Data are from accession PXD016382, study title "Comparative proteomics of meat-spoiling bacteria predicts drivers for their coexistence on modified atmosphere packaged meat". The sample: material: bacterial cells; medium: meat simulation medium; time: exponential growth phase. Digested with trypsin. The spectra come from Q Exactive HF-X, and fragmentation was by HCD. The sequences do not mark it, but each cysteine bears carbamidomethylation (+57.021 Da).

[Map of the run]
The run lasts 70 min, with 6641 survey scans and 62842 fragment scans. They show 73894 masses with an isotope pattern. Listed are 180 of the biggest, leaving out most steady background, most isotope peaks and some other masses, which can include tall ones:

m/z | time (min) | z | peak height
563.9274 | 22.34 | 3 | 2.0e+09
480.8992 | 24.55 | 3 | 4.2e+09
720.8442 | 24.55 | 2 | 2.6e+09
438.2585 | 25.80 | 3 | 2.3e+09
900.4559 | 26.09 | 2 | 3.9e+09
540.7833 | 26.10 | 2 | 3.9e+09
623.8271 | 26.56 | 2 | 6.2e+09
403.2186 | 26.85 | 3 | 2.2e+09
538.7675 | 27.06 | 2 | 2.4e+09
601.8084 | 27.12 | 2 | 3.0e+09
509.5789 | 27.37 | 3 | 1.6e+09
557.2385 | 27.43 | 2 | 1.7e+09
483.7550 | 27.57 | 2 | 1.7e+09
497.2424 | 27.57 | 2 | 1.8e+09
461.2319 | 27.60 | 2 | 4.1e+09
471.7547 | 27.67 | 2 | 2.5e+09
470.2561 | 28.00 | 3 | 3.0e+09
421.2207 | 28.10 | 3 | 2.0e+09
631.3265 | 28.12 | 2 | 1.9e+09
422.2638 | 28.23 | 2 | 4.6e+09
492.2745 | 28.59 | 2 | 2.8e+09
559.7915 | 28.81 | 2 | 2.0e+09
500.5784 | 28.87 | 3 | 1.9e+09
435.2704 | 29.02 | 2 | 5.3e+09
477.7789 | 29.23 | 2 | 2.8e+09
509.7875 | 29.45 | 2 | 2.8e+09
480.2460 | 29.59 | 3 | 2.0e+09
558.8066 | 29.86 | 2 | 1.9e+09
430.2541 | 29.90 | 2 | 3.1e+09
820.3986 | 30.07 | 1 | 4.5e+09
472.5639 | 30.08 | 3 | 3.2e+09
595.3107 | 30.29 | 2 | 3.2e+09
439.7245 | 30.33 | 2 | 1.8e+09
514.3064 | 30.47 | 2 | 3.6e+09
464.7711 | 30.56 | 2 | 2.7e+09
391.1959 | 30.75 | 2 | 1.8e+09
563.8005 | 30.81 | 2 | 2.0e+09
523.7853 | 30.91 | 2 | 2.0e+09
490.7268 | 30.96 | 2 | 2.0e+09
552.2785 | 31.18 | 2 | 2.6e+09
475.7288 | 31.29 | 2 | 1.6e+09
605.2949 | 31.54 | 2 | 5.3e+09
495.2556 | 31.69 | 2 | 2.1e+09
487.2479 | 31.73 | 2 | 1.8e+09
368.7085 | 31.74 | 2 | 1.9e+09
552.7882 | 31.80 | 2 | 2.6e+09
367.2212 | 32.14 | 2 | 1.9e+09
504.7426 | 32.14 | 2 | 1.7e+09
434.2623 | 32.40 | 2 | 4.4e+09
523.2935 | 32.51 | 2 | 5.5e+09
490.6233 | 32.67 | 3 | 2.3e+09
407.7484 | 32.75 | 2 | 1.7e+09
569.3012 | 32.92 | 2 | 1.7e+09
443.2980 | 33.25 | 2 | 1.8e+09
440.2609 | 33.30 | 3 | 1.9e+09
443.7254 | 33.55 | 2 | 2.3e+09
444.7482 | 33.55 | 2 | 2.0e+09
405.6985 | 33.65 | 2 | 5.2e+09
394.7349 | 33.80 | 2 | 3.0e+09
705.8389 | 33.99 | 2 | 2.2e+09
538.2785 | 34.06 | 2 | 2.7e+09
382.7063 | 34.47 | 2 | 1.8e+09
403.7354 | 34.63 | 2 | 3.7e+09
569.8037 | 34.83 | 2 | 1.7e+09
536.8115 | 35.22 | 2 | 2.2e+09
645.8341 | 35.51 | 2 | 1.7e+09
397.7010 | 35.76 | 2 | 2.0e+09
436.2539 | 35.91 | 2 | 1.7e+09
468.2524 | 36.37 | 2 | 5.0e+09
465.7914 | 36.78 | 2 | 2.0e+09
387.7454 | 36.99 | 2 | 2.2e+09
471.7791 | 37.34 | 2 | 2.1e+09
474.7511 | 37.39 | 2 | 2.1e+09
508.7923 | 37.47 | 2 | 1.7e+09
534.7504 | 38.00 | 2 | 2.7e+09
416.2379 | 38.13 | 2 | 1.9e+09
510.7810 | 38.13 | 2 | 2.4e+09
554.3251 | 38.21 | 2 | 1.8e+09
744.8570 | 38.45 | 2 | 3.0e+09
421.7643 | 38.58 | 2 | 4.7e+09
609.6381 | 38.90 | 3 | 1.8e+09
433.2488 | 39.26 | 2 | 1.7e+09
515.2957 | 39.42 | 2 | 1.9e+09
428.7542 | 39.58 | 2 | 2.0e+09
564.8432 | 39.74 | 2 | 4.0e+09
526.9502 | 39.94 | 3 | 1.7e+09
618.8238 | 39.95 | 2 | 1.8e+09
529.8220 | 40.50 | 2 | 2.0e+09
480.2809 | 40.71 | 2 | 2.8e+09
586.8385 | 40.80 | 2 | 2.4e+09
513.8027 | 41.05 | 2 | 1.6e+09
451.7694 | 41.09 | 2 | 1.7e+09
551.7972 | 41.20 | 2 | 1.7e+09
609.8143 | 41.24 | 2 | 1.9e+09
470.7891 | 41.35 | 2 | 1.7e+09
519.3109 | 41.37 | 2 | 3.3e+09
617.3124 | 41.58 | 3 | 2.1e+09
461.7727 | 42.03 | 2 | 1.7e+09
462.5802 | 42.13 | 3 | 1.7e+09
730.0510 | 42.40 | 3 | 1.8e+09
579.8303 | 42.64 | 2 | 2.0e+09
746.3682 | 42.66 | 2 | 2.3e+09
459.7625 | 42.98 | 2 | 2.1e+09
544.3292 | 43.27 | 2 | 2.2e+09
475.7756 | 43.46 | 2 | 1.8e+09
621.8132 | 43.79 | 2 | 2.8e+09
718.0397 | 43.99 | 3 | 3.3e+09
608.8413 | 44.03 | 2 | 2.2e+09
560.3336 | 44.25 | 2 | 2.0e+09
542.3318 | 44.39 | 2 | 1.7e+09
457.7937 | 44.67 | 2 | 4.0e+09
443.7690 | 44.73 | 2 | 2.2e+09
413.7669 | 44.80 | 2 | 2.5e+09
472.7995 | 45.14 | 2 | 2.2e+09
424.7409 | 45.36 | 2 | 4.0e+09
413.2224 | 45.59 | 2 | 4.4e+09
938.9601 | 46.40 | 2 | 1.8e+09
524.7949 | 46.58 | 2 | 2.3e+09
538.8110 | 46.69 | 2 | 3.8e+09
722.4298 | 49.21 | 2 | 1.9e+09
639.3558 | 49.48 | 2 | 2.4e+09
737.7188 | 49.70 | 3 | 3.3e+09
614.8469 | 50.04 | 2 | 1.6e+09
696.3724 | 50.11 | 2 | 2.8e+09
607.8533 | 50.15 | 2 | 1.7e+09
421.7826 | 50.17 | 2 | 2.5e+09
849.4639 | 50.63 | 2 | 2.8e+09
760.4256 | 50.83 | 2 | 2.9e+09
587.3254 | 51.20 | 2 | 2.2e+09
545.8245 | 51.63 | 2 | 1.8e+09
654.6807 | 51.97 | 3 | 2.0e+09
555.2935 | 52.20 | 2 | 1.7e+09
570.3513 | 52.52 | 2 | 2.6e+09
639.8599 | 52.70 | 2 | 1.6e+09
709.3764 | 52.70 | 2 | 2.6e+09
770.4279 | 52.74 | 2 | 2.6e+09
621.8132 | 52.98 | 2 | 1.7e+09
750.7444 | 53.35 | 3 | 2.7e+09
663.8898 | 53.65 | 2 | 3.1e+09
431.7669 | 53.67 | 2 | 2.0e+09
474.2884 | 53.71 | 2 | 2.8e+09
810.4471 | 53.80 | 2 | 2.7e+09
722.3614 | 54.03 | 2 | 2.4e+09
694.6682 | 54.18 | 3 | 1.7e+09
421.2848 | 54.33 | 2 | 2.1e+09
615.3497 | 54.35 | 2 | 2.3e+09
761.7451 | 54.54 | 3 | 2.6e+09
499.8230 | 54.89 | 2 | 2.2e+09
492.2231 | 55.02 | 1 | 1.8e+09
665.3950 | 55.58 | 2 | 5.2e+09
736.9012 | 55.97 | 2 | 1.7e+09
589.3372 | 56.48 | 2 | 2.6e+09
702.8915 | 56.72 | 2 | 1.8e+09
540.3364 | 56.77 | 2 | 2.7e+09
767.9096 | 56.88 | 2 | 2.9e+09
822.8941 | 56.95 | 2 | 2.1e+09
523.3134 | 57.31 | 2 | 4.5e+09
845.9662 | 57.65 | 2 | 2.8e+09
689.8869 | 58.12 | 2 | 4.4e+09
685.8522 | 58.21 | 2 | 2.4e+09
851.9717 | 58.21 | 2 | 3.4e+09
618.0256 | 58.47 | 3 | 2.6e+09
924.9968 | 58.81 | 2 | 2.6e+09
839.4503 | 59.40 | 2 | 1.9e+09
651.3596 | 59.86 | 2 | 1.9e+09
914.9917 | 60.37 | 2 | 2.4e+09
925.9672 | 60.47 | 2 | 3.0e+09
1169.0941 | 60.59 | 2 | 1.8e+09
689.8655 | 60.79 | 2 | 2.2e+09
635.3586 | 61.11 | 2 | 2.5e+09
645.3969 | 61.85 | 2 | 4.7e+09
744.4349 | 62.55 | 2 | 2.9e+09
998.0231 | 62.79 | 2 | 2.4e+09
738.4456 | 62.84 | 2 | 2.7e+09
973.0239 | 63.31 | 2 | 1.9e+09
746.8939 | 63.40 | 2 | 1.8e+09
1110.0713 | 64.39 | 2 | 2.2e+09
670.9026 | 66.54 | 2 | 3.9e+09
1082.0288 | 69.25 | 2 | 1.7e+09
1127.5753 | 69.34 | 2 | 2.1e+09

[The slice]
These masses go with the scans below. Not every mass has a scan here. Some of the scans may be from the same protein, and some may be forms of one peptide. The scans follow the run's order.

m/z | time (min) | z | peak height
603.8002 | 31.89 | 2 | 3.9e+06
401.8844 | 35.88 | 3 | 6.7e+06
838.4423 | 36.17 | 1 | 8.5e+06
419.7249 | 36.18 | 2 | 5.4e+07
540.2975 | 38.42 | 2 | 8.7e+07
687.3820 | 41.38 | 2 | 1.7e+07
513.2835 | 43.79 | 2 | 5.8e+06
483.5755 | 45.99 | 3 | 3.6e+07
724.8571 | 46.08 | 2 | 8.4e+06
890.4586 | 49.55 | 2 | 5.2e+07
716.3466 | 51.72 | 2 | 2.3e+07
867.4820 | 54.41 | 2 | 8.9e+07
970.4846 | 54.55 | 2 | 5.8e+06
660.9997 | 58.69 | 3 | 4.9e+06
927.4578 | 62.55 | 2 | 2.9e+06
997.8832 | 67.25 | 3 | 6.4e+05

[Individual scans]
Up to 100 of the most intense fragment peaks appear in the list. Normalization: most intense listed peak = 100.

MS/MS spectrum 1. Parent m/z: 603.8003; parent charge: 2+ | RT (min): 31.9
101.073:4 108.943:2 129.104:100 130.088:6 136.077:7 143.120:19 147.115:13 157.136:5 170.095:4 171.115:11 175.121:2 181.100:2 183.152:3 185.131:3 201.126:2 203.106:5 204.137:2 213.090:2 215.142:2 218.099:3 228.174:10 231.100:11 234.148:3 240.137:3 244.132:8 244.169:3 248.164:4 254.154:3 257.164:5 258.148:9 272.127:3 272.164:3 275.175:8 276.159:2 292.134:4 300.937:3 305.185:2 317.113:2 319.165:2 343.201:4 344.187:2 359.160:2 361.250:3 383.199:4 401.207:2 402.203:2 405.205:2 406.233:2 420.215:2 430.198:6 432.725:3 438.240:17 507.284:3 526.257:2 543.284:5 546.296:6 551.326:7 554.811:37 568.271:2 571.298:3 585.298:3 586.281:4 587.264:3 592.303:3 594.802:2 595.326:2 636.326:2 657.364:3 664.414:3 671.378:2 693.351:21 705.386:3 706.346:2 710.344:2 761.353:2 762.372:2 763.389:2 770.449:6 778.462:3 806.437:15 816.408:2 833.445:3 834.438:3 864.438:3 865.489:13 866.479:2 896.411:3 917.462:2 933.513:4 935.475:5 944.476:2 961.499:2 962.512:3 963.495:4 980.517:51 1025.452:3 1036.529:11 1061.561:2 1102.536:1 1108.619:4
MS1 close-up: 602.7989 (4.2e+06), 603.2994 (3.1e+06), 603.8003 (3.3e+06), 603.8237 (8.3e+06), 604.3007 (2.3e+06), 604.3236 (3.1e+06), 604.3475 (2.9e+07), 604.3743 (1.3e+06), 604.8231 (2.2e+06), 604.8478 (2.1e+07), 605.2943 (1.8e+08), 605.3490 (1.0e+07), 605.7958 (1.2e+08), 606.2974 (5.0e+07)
Leading candidate: NMQQLTAASDK
Probability correct: 0.90
Fragment assignments: y1-18 (129.104); y1 (147.115); y2-18 (244.132); y1-17 (130.088); Q immonium (101.073); a2 (218.099); y7 (705.386); y8 (833.445); y6 (592.303); y9-17 (944.476); parent-18^2+ (594.802); y9 (961.499); y7-18^2+ (344.187); y4-18 (402.203); y4 (420.215)

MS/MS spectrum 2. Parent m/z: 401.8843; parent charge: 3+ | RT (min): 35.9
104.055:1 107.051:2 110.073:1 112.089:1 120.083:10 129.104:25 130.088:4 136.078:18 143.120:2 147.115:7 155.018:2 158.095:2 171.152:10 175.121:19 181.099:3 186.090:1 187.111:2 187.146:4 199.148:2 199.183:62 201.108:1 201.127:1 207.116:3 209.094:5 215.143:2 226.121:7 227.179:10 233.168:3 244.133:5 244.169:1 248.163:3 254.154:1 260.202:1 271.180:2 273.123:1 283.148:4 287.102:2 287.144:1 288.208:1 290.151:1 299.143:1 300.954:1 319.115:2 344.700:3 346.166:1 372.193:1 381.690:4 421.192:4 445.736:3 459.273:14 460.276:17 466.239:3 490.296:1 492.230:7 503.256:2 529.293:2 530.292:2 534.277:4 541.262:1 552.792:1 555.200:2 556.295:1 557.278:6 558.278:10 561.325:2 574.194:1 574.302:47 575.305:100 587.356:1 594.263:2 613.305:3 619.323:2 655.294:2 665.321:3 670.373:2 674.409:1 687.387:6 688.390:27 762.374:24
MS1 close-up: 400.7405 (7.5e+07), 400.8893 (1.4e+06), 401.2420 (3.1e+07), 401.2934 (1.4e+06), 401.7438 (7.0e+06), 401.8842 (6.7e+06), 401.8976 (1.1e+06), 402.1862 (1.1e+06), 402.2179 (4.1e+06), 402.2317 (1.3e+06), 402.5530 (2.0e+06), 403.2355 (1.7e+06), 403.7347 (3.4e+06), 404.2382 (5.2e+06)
Leading candidate: VVDKPMLMDR
Probability correct: 0.90
Fragment assignments: y6 (762.374); y1 (175.121); a2 (171.152); y6^2+ (381.690); y4 (534.277); y3 (421.192); y5 (665.321); y7^2+ (445.736); y1-17 (158.095); b2 (199.148); b6 (670.373); y8^2+ (503.256); y9^2+ (552.792); y2 (290.151); y2-17 (273.123); R-17 immonium (112.089); M immonium (104.055)

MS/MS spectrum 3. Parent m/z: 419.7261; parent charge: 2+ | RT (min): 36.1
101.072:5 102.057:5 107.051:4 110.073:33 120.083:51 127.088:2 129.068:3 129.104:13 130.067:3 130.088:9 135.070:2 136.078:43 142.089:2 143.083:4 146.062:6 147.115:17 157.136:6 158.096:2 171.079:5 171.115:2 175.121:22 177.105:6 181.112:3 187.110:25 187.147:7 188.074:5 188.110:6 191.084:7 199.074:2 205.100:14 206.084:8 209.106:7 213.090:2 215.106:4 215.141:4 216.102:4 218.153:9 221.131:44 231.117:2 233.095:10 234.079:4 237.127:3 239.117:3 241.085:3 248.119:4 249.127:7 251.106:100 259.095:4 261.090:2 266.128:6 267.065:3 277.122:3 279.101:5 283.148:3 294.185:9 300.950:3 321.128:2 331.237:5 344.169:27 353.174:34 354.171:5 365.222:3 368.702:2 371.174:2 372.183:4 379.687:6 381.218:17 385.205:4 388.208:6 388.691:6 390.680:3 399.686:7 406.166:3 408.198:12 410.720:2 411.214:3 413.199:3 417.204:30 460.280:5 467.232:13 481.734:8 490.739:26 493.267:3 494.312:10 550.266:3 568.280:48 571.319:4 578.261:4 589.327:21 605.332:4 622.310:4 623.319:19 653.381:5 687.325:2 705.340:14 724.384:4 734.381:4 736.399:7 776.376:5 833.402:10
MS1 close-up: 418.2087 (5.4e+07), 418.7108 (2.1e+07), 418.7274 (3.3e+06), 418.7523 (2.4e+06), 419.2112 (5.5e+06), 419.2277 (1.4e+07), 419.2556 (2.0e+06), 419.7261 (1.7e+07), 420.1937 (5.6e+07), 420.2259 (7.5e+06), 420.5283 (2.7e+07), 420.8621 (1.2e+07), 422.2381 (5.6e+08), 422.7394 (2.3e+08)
Leading candidate: TFEELAK as its M+1 isotope
Probability correct: 0.90
Fragment assignments: F immonium (120.083); a2 (221.131); y5 (589.327); y1 (147.115); y1-18 (129.104); y1-17 (130.088); y2 (218.153); y6 (736.399); b2 (249.127); E immonium (102.057); y3 (331.237); y4 (460.280); y5-18 (571.319); b2-18 (231.117); y6^2+ (368.702)
Probably co-isolated: DYFGAHTYER (3+), giving y1 (175.121); b2 (279.101); y3 (467.232); y4 (568.280); y5 (705.340); y6 (776.376); y7 (833.402)

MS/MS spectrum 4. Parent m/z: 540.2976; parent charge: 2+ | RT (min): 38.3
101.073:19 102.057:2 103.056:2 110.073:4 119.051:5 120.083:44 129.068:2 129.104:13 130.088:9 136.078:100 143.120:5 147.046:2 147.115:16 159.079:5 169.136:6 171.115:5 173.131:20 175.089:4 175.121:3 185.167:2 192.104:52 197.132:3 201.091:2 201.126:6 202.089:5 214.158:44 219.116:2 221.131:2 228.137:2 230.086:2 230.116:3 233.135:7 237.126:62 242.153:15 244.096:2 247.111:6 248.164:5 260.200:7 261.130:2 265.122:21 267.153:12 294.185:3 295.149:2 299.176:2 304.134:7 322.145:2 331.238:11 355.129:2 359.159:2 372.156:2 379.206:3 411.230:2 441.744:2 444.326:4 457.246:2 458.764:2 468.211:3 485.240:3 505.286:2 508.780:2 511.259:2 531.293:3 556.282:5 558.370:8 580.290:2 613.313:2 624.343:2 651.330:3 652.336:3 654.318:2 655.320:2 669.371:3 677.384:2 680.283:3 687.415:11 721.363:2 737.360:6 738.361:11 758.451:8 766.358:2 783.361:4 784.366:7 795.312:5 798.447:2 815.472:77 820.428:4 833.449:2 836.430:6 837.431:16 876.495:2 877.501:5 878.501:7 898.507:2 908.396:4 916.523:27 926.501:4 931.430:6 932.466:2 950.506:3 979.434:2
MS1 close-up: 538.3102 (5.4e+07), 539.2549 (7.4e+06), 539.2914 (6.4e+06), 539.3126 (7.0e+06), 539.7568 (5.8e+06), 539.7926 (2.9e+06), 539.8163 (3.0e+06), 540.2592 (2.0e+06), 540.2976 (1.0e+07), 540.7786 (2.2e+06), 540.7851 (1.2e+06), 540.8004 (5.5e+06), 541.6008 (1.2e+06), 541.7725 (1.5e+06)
Leading candidate: YTGAENLALK
Probability correct: 0.99
Fragment assignments: Y immonium (136.078); y8 (815.472); a2 (237.126); y9 (916.523); b2 (265.122); int(GA-28) (101.073); y1 (147.115); y1-18 (129.104); y6 (687.415); y3 (331.238); y1-17 (130.088); y7 (758.451); y5 (558.370); b3-18 (304.134); y2 (260.200); b2-18 (247.111); int(TG) (159.079); y4 (444.326); parent-18^2+ (531.293); int(TGA) (230.116); int(TGAE) (359.159); int(NLA) (299.176); int(AE) (201.091); y9-18 (898.507); E immonium (102.057); int(NL) (228.137); int(GA) (129.068); int(GAEN) (372.156); b3 (322.145); y9^2+ (458.764); int(EN) (244.096); y8-17 (798.447)

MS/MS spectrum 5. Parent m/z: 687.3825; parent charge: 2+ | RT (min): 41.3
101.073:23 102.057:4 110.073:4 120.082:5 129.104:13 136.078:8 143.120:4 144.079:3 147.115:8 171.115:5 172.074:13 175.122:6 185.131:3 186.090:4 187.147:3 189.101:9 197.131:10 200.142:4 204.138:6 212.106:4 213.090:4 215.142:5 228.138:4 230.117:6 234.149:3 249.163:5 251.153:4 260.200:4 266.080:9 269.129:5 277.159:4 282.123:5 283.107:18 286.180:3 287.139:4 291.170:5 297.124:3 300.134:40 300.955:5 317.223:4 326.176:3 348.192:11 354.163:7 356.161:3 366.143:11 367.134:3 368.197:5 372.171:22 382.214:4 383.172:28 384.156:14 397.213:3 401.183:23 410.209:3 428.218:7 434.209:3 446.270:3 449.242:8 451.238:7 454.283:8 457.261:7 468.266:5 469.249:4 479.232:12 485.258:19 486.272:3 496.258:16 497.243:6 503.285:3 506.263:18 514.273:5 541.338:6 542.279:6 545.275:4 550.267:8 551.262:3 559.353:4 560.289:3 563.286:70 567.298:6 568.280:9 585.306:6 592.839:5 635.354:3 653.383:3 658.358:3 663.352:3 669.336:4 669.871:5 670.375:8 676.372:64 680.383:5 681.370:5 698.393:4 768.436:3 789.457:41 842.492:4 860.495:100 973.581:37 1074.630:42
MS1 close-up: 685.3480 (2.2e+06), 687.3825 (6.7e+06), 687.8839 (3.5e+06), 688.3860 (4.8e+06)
Leading candidate: NGQTIAIIGGTGSGK
Probability correct: 0.99
Fragment assignments: y10 (860.495); y7 (563.286); y8 (676.372); y12 (1074.630); y9 (789.457); b3 (300.134); y11 (973.581); b4-18 (383.172); b4 (401.183); Q immonium (101.073); b3-17 (283.107); y6 (506.263); b5-18 (496.258); b4-17 (384.156); b2 (172.074); y1-18 (129.104); y4 (348.192); int(TI-18) (197.131); b6-17 (568.280); y1 (147.115); y5 (449.242); b6 (585.306); b6-18 (567.298); b5-17 (497.243); y2 (204.138); int(QT) (230.117); y3 (291.170); b5 (514.273); b7-17 (681.370); y13-18^2+ (592.839); b3-18 (282.123); int(TI) (215.142); int(IG) (171.115); int(GQT-18) (269.129); b7-18 (680.383); y7-18 (545.275); int(IGG) (228.138); int(GQT) (287.139); int(IG-28) (143.120); int(GQ) (186.090); y10-18 (842.492); b7 (698.393); int(QT-18) (212.106); y8-18 (658.358); int(TIA) (286.180); a5 (486.272); int(IA) (185.131); int(TI-28) (187.147); a2 (144.079)

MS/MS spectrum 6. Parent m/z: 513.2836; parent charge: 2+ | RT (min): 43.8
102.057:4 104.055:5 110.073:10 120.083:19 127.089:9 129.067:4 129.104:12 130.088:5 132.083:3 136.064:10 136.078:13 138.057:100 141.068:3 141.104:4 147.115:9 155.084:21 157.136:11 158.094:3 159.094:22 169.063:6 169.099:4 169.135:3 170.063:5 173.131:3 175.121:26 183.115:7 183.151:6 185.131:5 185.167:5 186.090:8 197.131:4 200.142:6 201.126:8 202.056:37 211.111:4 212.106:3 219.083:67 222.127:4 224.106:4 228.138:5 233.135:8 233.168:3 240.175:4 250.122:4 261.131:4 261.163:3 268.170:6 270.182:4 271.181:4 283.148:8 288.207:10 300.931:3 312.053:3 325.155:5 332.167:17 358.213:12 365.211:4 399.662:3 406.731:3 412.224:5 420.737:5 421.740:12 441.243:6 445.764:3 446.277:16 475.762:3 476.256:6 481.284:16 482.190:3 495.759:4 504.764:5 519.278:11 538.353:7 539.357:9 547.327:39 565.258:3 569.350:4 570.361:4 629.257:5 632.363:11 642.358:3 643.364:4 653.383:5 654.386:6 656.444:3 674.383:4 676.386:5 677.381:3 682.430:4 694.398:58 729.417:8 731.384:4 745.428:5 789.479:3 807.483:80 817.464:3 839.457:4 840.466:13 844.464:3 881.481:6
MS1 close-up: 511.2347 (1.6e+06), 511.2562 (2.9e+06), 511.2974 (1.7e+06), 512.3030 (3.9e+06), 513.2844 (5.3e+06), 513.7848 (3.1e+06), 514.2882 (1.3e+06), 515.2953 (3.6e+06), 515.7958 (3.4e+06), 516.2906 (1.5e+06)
Leading candidate: AM(+15.99)LFTGTIR
Probability correct: 0.99
Fragment assignments: y7 (807.483); b2 (219.083); y6 (694.398); y5 (547.327); y1 (175.121); b2-64 (155.084); F immonium (120.083); b3 (332.167); y4 (446.277); parent-64^2+ (481.284); y2 (288.207); b3-64 (268.170); M immonium (104.055); y6-18 (676.386); y2-17 (271.181); y1-17 (158.094); y7-18 (789.479)

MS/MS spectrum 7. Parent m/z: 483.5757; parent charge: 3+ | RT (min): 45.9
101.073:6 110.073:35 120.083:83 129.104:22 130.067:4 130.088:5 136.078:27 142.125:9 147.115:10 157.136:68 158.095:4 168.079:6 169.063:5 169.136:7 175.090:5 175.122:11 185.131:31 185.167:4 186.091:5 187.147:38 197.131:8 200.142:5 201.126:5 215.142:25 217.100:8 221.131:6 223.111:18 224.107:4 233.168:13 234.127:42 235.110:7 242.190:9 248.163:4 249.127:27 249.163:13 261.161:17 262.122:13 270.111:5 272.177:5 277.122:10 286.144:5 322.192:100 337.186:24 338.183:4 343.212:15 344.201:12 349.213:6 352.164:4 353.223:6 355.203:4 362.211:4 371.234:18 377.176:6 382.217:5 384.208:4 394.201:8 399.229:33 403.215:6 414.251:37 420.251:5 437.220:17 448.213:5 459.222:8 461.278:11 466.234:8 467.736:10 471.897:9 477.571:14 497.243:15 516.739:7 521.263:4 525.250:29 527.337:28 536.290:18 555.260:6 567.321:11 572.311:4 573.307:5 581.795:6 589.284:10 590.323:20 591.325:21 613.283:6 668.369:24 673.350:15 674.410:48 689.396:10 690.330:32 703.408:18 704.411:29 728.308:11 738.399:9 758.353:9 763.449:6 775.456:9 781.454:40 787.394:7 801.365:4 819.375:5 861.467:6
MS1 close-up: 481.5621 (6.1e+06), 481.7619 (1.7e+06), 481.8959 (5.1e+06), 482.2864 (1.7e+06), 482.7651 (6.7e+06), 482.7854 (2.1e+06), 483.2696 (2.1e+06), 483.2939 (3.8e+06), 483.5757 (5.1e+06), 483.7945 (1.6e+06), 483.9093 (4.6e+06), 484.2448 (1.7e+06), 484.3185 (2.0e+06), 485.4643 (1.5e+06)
Leading candidate: QGTLDFNHVDFR
Probability correct: 0.99
Fragment assignments: y2 (322.192); F immonium (120.083); H immonium (110.073); y8^2+ (525.250); y4 (536.290); y3 (437.220); b5-18 (497.243); y5 (673.350); parent-18^3+ (477.571); y1 (175.122); y7^2+ (467.736); b7-18 (758.353); y7-17^2+ (459.222); y6^2+ (394.201); y6 (787.394); y8-17^2+ (516.739); a1 (101.073); y9^2+ (581.795); b10-18^2+ (555.260); b2-18 (168.079); b4-18 (382.217); b3-17 (270.111); b2 (186.091); b2-17 (169.063); b8-18^2+ (448.213); a2 (158.095); int(HVD) (352.164)
Probably co-isolated: NFIESLGGK (2+), giving y1 (147.115); y3 (261.161); b2 (262.122); y5 (461.278); y6 (590.323); y7 (703.408)

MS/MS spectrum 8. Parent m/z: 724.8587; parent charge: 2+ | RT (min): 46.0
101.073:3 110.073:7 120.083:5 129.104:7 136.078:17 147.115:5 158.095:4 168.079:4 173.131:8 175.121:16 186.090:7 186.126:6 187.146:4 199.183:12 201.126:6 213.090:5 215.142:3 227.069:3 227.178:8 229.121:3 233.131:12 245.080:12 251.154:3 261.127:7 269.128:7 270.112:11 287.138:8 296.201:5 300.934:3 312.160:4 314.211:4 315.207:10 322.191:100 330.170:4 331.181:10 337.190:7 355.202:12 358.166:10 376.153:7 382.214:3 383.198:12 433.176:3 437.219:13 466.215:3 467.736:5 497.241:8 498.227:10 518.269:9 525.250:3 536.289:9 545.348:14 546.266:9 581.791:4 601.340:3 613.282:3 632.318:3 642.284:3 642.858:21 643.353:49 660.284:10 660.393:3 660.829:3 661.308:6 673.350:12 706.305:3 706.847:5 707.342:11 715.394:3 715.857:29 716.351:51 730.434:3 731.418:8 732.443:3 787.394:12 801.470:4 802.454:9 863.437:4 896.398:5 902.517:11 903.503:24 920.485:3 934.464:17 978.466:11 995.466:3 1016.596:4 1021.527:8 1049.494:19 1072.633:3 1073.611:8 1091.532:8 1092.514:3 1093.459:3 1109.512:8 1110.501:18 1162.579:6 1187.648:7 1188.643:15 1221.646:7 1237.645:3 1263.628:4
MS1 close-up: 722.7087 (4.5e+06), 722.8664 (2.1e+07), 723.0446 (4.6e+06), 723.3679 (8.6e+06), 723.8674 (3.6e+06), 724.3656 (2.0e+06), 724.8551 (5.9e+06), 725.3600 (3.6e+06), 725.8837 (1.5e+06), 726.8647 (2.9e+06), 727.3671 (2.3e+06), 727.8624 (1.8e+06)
Same neutral mass as scan 7, in a different charge state and at about the same time. Shared peaks include that scan's y2, y3, y4, y5, y6, y7^2+, y8^2+ and y9^2+.
Leading candidate: QGTLDFNHVDFR
Probability correct: 0.99
Fragment assignments: y2 (322.191); parent-17^2+ (716.351); parent-18^2+ (715.857); y8 (1049.494); b10-17 (1110.501); y7 (934.464); y1 (175.121); y3 (437.219); b4-17 (383.198); y5 (673.350); y6 (787.394); b3-17 (270.112); b5-17 (498.227); y4 (536.289); b3 (287.138); b10-18 (1109.512); b5-18 (497.241); b3-18 (269.128); b2 (186.090); H immonium (110.073); y9 (1162.579); int(LD-28) (201.126); y7^2+ (467.736); b8-17 (896.398); F immonium (120.083); b2-18 (168.079); int(TLD) (330.170); y10 (1263.628); y9^2+ (581.791); int(TLD-18) (312.160); int(TL-28) (187.146); a2 (158.095); y8^2+ (525.250); int(LD) (229.121); y10^2+ (632.318); a1 (101.073); b9-17 (995.466); b4-18 (382.214); int(TL) (215.142); y11^2+ (660.829)

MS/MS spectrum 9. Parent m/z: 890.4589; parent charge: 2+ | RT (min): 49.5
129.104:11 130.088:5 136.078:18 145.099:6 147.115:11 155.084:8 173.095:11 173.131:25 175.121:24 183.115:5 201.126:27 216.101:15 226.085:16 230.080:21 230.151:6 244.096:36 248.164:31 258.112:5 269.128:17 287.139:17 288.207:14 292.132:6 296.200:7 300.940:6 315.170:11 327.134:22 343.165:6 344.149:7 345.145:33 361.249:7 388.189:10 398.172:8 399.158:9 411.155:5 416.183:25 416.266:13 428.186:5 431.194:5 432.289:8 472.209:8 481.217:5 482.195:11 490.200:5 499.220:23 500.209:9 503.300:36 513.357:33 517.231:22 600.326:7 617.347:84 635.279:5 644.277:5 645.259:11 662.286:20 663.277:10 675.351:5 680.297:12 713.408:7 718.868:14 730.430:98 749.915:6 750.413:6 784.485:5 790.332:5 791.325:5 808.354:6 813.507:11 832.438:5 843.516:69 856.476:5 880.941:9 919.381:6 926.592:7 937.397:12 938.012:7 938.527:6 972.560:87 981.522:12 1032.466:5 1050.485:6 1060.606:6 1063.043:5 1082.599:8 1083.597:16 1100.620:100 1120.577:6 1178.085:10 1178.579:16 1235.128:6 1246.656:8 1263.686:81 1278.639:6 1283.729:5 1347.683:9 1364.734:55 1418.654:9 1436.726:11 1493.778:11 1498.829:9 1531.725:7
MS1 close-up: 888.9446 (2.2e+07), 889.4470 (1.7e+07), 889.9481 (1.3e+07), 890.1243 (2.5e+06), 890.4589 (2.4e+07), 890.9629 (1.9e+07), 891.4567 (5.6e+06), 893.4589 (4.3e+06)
Leading candidate: ATNETYQEIINSQLR
Probability correct: 0.99
Fragment assignments: y9 (1100.620); y6 (730.430); y8 (972.560); y5 (617.347); y10 (1263.686); y7 (843.516); y11 (1364.734); y4 (503.300); int(NE) (244.096); int(TNE) (345.145); b4 (416.183); y1 (175.121); b5-18 (499.220); int(TNE-18) (327.134); b5 (517.231); b6-18 (662.286); Y immonium (136.078); b3 (287.139); b3-18 (269.128); int(NE-18) (226.085); y9-17 (1083.597); int(TN) (216.101); y2 (288.207); y3 (416.266); b6 (680.297); b8 (937.397); b2 (173.095); int(INS) (315.170); y12 (1493.778); b6-17 (663.277); a4 (388.189); b4-17 (399.158); b5-17 (500.209); b4-18 (398.172); b2-18 (155.084); y10-17 (1246.656); y9-18 (1082.599); y6-17 (713.408); b9 (1050.485); int(YQ) (292.132); b7 (808.354); a2 (145.099); int(QE) (258.112); b7-17 (791.325)

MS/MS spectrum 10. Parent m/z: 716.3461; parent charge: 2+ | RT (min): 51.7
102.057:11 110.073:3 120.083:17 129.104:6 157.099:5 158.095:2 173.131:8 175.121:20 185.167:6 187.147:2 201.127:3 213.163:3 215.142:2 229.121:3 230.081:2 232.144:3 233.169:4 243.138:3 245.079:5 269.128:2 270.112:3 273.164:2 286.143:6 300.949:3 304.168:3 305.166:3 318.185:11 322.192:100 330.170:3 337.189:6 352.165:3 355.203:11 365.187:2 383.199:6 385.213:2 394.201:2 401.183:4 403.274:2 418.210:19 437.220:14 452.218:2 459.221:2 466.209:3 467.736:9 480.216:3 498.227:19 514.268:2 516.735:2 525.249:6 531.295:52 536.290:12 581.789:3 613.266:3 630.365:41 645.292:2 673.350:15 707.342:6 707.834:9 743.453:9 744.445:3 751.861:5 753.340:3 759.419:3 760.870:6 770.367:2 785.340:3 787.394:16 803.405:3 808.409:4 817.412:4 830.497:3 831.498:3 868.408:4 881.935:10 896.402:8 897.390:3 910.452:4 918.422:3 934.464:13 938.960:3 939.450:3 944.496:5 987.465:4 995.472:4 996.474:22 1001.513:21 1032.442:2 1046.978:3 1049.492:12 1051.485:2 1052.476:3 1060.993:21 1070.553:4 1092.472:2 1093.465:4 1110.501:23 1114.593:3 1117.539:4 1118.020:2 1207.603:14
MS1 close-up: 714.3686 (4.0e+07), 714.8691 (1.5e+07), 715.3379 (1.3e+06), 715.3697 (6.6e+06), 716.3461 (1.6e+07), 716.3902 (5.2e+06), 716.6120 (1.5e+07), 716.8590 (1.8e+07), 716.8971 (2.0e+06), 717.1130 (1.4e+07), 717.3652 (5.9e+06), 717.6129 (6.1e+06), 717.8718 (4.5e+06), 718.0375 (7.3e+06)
Against scan 8, this peptide measures about 17.03 Da lighter. Shared peaks include scan 8's y4, y5, y6, y7, y7^2+, y8, y8^2+ and y9^2+. Moved by the same mass: that scan's b3 to 270.112.
Leading candidate: (-17.03)-QGTLDFNHVDFR
Probability correct: 0.99
Fragment assignments: y2 (322.192); b10 (1110.501); y1 (175.121); b5 (498.227); F immonium (120.083); y6 (787.394); y5 (673.350); y3 (437.220); y7 (934.464); y8 (1049.492); y4 (536.290); a4 (355.203); y7^2+ (467.736); parent-17^2+ (707.834); b8 (896.402); y8^2+ (525.249); b4 (383.199); parent-18^2+ (707.342); b10-17 (1093.465); a8 (868.408); b9 (995.472); H immonium (110.073); b5-18 (480.216); int(NHVD) (466.209); int(LD) (229.121); int(TLD) (330.170); y2-17 (305.166); int(HVD) (352.165); y9^2+ (581.789); b3 (270.112); int(LD-28) (201.127); y1-17 (158.095); y6^2+ (394.201); y7-17^2+ (459.221); y8-17^2+ (516.735); y6-17 (770.367); b4-18 (365.187); b6 (645.292); int(TL-28) (187.147); int(TL) (215.142)
Probably co-isolated: GVEVWLDRDHPESIEGGDELVLNER (4+), giving b2 (157.099); b3 (286.143); y2 (304.168); b4 (385.213); y3 (418.210); y4 (531.295); y5 (630.365); y6 (743.453); b10 (1207.603)

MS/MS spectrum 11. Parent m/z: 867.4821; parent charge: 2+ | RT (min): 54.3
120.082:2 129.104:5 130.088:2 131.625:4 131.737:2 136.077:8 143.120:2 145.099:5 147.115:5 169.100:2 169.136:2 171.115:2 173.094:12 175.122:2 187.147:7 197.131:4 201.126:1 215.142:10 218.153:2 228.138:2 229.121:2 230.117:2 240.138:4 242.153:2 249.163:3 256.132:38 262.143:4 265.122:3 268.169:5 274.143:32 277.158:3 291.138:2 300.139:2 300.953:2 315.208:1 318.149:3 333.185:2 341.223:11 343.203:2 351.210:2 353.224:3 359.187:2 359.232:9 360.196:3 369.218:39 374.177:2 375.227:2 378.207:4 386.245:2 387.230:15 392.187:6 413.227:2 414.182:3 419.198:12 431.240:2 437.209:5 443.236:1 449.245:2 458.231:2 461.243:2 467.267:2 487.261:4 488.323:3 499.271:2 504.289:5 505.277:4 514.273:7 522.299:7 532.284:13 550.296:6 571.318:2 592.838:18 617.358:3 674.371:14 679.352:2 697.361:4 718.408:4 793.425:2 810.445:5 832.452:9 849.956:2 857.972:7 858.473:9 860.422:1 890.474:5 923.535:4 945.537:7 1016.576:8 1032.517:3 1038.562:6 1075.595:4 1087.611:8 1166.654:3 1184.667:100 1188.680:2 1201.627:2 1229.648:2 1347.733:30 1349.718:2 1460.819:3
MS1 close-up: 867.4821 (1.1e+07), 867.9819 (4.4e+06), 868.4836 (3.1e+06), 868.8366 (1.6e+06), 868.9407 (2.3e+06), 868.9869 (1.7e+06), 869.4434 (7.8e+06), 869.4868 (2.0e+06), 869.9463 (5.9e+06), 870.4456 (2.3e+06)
Leading candidate: TATIYPAAINTELLDK
Probability correct: 0.99
Fragment assignments: y11 (1184.667); b4-18 (369.218); b3-18 (256.132); b3 (274.143); y12 (1347.733); y11^2+ (592.838); b4 (387.230); y12^2+ (674.371); b5-18 (532.284); b2 (173.094); int(TI) (215.142); parent-18^2+ (858.473); y7 (832.452); a4 (359.232); Y immonium (136.077); y10 (1087.611); y9 (1016.576); y8 (945.537); int(TI-28) (187.147); a5 (522.299); b5 (550.296); a2 (145.099); y1 (147.115); y1-18 (129.104); y6 (718.408); int(TIY) (378.207); int(PAA) (240.138); y2 (262.143); int(TI-18) (197.131); y11-18 (1166.654); int(IY-28) (249.163); int(TIY-18) (360.196); int(IY) (277.158); y13 (1460.819); int(PAAI) (353.224); y5 (617.358); int(LD) (229.121); y3 (375.227); y1-17 (130.088); int(PA) (169.100); int(IN) (228.138); int(ATIY) (449.245); int(INTE) (458.231); int(PAAIN) (467.267); int(LD-28) (201.126)

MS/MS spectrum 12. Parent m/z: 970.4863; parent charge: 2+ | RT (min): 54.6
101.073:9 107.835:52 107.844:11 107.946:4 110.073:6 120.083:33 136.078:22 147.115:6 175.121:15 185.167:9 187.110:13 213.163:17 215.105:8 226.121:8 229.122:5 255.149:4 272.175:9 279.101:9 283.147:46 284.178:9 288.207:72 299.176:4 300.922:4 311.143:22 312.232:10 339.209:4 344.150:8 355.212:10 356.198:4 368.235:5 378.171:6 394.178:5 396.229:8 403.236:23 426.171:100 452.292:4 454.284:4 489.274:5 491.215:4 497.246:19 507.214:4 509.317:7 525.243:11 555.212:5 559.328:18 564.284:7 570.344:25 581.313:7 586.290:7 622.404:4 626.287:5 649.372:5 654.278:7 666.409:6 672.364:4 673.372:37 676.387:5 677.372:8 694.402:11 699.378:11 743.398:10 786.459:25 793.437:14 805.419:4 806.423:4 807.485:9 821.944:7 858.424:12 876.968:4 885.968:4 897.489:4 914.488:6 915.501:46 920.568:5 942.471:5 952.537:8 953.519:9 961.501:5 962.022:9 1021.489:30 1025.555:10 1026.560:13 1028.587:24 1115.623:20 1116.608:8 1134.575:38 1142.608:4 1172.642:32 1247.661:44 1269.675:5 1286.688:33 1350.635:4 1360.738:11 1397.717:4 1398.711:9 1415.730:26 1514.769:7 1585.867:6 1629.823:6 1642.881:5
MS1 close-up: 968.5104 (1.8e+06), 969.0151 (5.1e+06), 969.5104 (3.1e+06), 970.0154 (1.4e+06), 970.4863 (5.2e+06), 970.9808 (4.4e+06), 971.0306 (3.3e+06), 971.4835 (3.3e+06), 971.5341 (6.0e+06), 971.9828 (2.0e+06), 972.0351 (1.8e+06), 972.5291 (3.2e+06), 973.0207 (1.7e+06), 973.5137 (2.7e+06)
Leading candidate: FYDVENGSIEINGVDIR
Probability correct: 0.99
Fragment assignments: b3 (426.171); y2 (288.207); a2 (283.147); y8 (915.501); y6 (673.372); F immonium (120.083); y12 (1286.688); y11 (1172.642); y13 (1415.730); y7 (786.459); y9 (1028.587); y3 (403.236); Y immonium (136.078); b2 (311.143); y10 (1115.623); a4 (497.246); y5 (559.328); y1 (175.121); int(DV-28) (187.110); b4 (525.243); int(YD) (279.101); y13-17 (1398.711); int(DV) (215.105); int(DVE) (344.150); int(YDV) (378.171); y15 (1629.823); int(VE) (229.122); y13-18 (1397.717); int(YDVE) (507.214); y8-18 (897.489)
Probably co-isolated: LGQGPQIIIYDASMVAHK (2+), giving y1 (147.115); b3 (299.176); y3 (355.212); b4 (356.198); y4 (454.284); b6 (581.313); b7 (694.402); y7 (743.398); b8 (807.485); y8 (858.424); b9 (920.568); y9 (1021.489); y10 (1134.575); y11 (1247.661); y12 (1360.738); y14 (1585.867); y15 (1642.881)

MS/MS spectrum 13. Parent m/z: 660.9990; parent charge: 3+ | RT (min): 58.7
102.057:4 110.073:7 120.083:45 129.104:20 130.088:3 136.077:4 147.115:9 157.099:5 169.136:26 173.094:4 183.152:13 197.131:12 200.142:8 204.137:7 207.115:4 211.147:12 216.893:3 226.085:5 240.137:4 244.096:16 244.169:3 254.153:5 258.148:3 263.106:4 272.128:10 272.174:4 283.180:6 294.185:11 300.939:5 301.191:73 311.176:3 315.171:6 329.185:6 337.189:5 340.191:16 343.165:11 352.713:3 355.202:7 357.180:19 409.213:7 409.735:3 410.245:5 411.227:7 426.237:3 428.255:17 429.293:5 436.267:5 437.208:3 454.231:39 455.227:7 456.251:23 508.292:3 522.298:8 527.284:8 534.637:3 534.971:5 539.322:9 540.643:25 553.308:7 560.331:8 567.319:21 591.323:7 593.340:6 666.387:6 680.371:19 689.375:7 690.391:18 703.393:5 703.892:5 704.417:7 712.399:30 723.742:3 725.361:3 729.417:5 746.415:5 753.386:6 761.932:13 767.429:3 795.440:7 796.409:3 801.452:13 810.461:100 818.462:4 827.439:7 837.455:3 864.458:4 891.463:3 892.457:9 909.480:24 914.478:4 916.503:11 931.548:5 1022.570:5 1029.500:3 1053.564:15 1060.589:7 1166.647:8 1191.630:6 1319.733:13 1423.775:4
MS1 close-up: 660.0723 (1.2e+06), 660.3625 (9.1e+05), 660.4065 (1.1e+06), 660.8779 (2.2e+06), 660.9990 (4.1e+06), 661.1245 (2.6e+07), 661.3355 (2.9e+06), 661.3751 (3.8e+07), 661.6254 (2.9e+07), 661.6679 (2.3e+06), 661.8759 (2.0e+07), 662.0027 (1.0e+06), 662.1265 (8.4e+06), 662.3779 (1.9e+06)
Leading candidate: KADIYVFDDSFSALDFK
Probability correct: 0.99
Fragment assignments: F immonium (120.083); y1-18 (129.104); y6 (680.371); b6 (690.391); b4 (428.255); y2 (294.185); y1 (147.115); y4 (522.298); b2 (200.142); b4-17 (411.227); b5 (591.323); y3 (409.213); y7 (827.439); y5 (593.340); b3 (315.171); b4-18 (410.245); b6-17^2+ (337.189); Y immonium (136.077); y8 (914.478); y1-17 (130.088); b7 (837.455); y9 (1029.500)
Probably co-isolated: VGNALPLENIPVGTVIHNIEMKPGK (4+), giving b2 (157.099); y2 (204.137); y3 (301.191); y5 (560.331); y6 (689.375); y8 (916.503); y9 (1053.564); y10 (1166.647)

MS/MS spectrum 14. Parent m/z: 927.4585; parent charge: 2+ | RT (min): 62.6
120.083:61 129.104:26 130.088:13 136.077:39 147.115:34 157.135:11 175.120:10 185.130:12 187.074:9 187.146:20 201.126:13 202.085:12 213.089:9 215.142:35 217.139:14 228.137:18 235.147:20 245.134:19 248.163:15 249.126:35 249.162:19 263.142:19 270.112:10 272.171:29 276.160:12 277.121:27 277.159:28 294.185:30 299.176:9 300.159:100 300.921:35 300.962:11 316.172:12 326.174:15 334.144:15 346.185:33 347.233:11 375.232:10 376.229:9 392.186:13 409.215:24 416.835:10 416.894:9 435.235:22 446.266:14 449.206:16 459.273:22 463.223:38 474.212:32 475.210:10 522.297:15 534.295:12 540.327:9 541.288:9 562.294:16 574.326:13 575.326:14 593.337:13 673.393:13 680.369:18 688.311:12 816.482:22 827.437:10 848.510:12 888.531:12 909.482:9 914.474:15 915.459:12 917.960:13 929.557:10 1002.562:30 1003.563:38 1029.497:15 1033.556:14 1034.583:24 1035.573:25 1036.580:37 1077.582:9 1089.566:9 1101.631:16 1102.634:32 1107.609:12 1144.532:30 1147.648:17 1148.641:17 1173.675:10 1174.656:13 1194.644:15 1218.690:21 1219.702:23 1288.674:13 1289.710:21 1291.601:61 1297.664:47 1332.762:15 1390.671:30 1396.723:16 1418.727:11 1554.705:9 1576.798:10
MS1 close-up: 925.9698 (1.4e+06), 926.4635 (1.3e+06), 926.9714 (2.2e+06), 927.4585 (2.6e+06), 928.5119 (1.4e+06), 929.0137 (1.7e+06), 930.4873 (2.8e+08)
Leading candidate: ADIYVFDDSFSALDFK as its M+1 isotope
Probability correct: 0.90
Fragment assignments: b3 (300.159); F immonium (120.083); y11 (1291.601); Y immonium (136.077); b4 (463.223); y1 (147.115); y10 (1144.532); y12 (1390.671); y2 (294.185); y2-17 (277.159); y1-18 (129.104); y3 (409.215); y6 (680.369); b5 (562.294); y9 (1029.497); y4 (522.297); y8 (914.474); y5-18 (575.326); y1-17 (130.088); y5 (593.337); y3-17 (392.186); y7 (827.437); int(IYV) (376.229); b2 (187.074)

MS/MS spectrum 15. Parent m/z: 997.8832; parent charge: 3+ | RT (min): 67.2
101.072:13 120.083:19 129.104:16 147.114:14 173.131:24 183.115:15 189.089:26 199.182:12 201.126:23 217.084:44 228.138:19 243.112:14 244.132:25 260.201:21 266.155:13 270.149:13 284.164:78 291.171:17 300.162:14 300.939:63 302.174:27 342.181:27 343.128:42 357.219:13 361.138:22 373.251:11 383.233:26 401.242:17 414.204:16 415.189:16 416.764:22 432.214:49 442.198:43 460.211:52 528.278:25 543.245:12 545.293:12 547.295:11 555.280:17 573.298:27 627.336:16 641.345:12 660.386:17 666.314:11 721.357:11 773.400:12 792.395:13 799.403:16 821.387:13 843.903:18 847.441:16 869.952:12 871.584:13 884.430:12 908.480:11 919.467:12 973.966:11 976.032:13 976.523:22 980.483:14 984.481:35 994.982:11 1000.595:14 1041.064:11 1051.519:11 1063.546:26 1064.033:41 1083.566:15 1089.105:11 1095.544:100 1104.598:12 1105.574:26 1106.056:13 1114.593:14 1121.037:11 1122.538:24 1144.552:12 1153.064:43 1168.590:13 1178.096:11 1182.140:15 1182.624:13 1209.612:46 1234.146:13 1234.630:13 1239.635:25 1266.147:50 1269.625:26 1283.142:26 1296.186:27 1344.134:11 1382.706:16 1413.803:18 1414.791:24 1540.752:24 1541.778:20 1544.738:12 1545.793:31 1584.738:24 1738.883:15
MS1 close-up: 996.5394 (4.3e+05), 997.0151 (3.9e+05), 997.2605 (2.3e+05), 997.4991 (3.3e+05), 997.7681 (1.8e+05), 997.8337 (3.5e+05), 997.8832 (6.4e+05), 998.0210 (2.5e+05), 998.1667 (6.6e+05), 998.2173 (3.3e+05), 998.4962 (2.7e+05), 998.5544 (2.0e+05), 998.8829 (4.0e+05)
Leading candidate: ISTVIDADIILVLDEGQLVGQGTHEDLK
Probability correct: 0.90
Fragment assignments: b3-18 (284.164); y9 (984.481); y24^2+ (1296.186); b3 (302.174); b4-18 (383.233); y23^2+ (1239.635); a2 (173.131); b2 (201.126); y2 (260.201); b4 (401.242); y1-18 (129.104); y7 (799.403); y16 (1738.883); y10 (1083.566); y22^2+ (1182.140); b2-18 (183.115); y1 (147.114); Q immonium (101.072); y3-18 (357.219); y18^2+ (976.032); y17^2+ (919.467); y16^2+ (869.952); y20^2+ (1089.105); a4 (373.251)

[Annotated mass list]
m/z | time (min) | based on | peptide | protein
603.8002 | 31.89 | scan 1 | NMQQLTAASDK | ABC transporter substrate-binding protein (A0AAW9JQC4)
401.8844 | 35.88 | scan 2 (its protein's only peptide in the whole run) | VVDKPMLMDR | AzlC family ABC transporter permease (A0AAW9JVR9) (rests on one peptide)
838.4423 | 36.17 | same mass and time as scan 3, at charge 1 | TFEELAK as its M+1 isotope | nfo
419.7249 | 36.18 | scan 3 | TFEELAK as its M+1 isotope | nfo
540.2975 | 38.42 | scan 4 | YTGAENLALK | ABC transporter ATP-binding protein (A0AAW9JX76)
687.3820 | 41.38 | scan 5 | NGQTIAIIGGTGSGK | ABC transporter ATP-binding protein (A0AAW9JX76)
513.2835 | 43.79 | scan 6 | AM(+15.99)LFTGTIR | ABC transporter ATP-binding protein (A0AAW9JX76)
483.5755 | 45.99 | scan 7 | QGTLDFNHVDFR | ABC transporter ATP-binding protein (A0AAW9JX76)
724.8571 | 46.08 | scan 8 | QGTLDFNHVDFR | ABC transporter ATP-binding protein (A0AAW9JX76)
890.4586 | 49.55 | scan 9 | ATNETYQEIINSQLR | ABC transporter ATP-binding protein (A0AAW9JX76)
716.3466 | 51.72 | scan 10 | (-17.03)-QGTLDFNHVDFR | ABC transporter ATP-binding protein (A0AAW9JX76)
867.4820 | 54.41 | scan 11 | TATIYPAAINTELLDK | SDR family oxidoreductase (A0AAW9JKS0)
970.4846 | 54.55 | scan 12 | FYDVENGSIEINGVDIR | ABC transporter ATP-binding protein (A0AAW9JX76)
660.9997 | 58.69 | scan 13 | KADIYVFDDSFSALDFK | ABC transporter ATP-binding protein (A0AAW9JX76)
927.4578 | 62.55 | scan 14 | ADIYVFDDSFSALDFK as its M+1 isotope | ABC transporter ATP-binding protein (A0AAW9JX76)
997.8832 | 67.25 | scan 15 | ISTVIDADIILVLDEGQLVGQGTHEDLK | ABC transporter ATP-binding protein (A0AAW9JX76)

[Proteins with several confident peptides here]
- Scans 4, 5, 6, 7, 8, 9, 10, 12, 13, 14 and 15: 9 peptides of ABC transporter ATP-binding protein (RAK27_01385, A0AAW9JX76). These scans cover residues 328-349, 357-371, 381-397, 415-423, 486-502 and 527-569 of its 573 residues.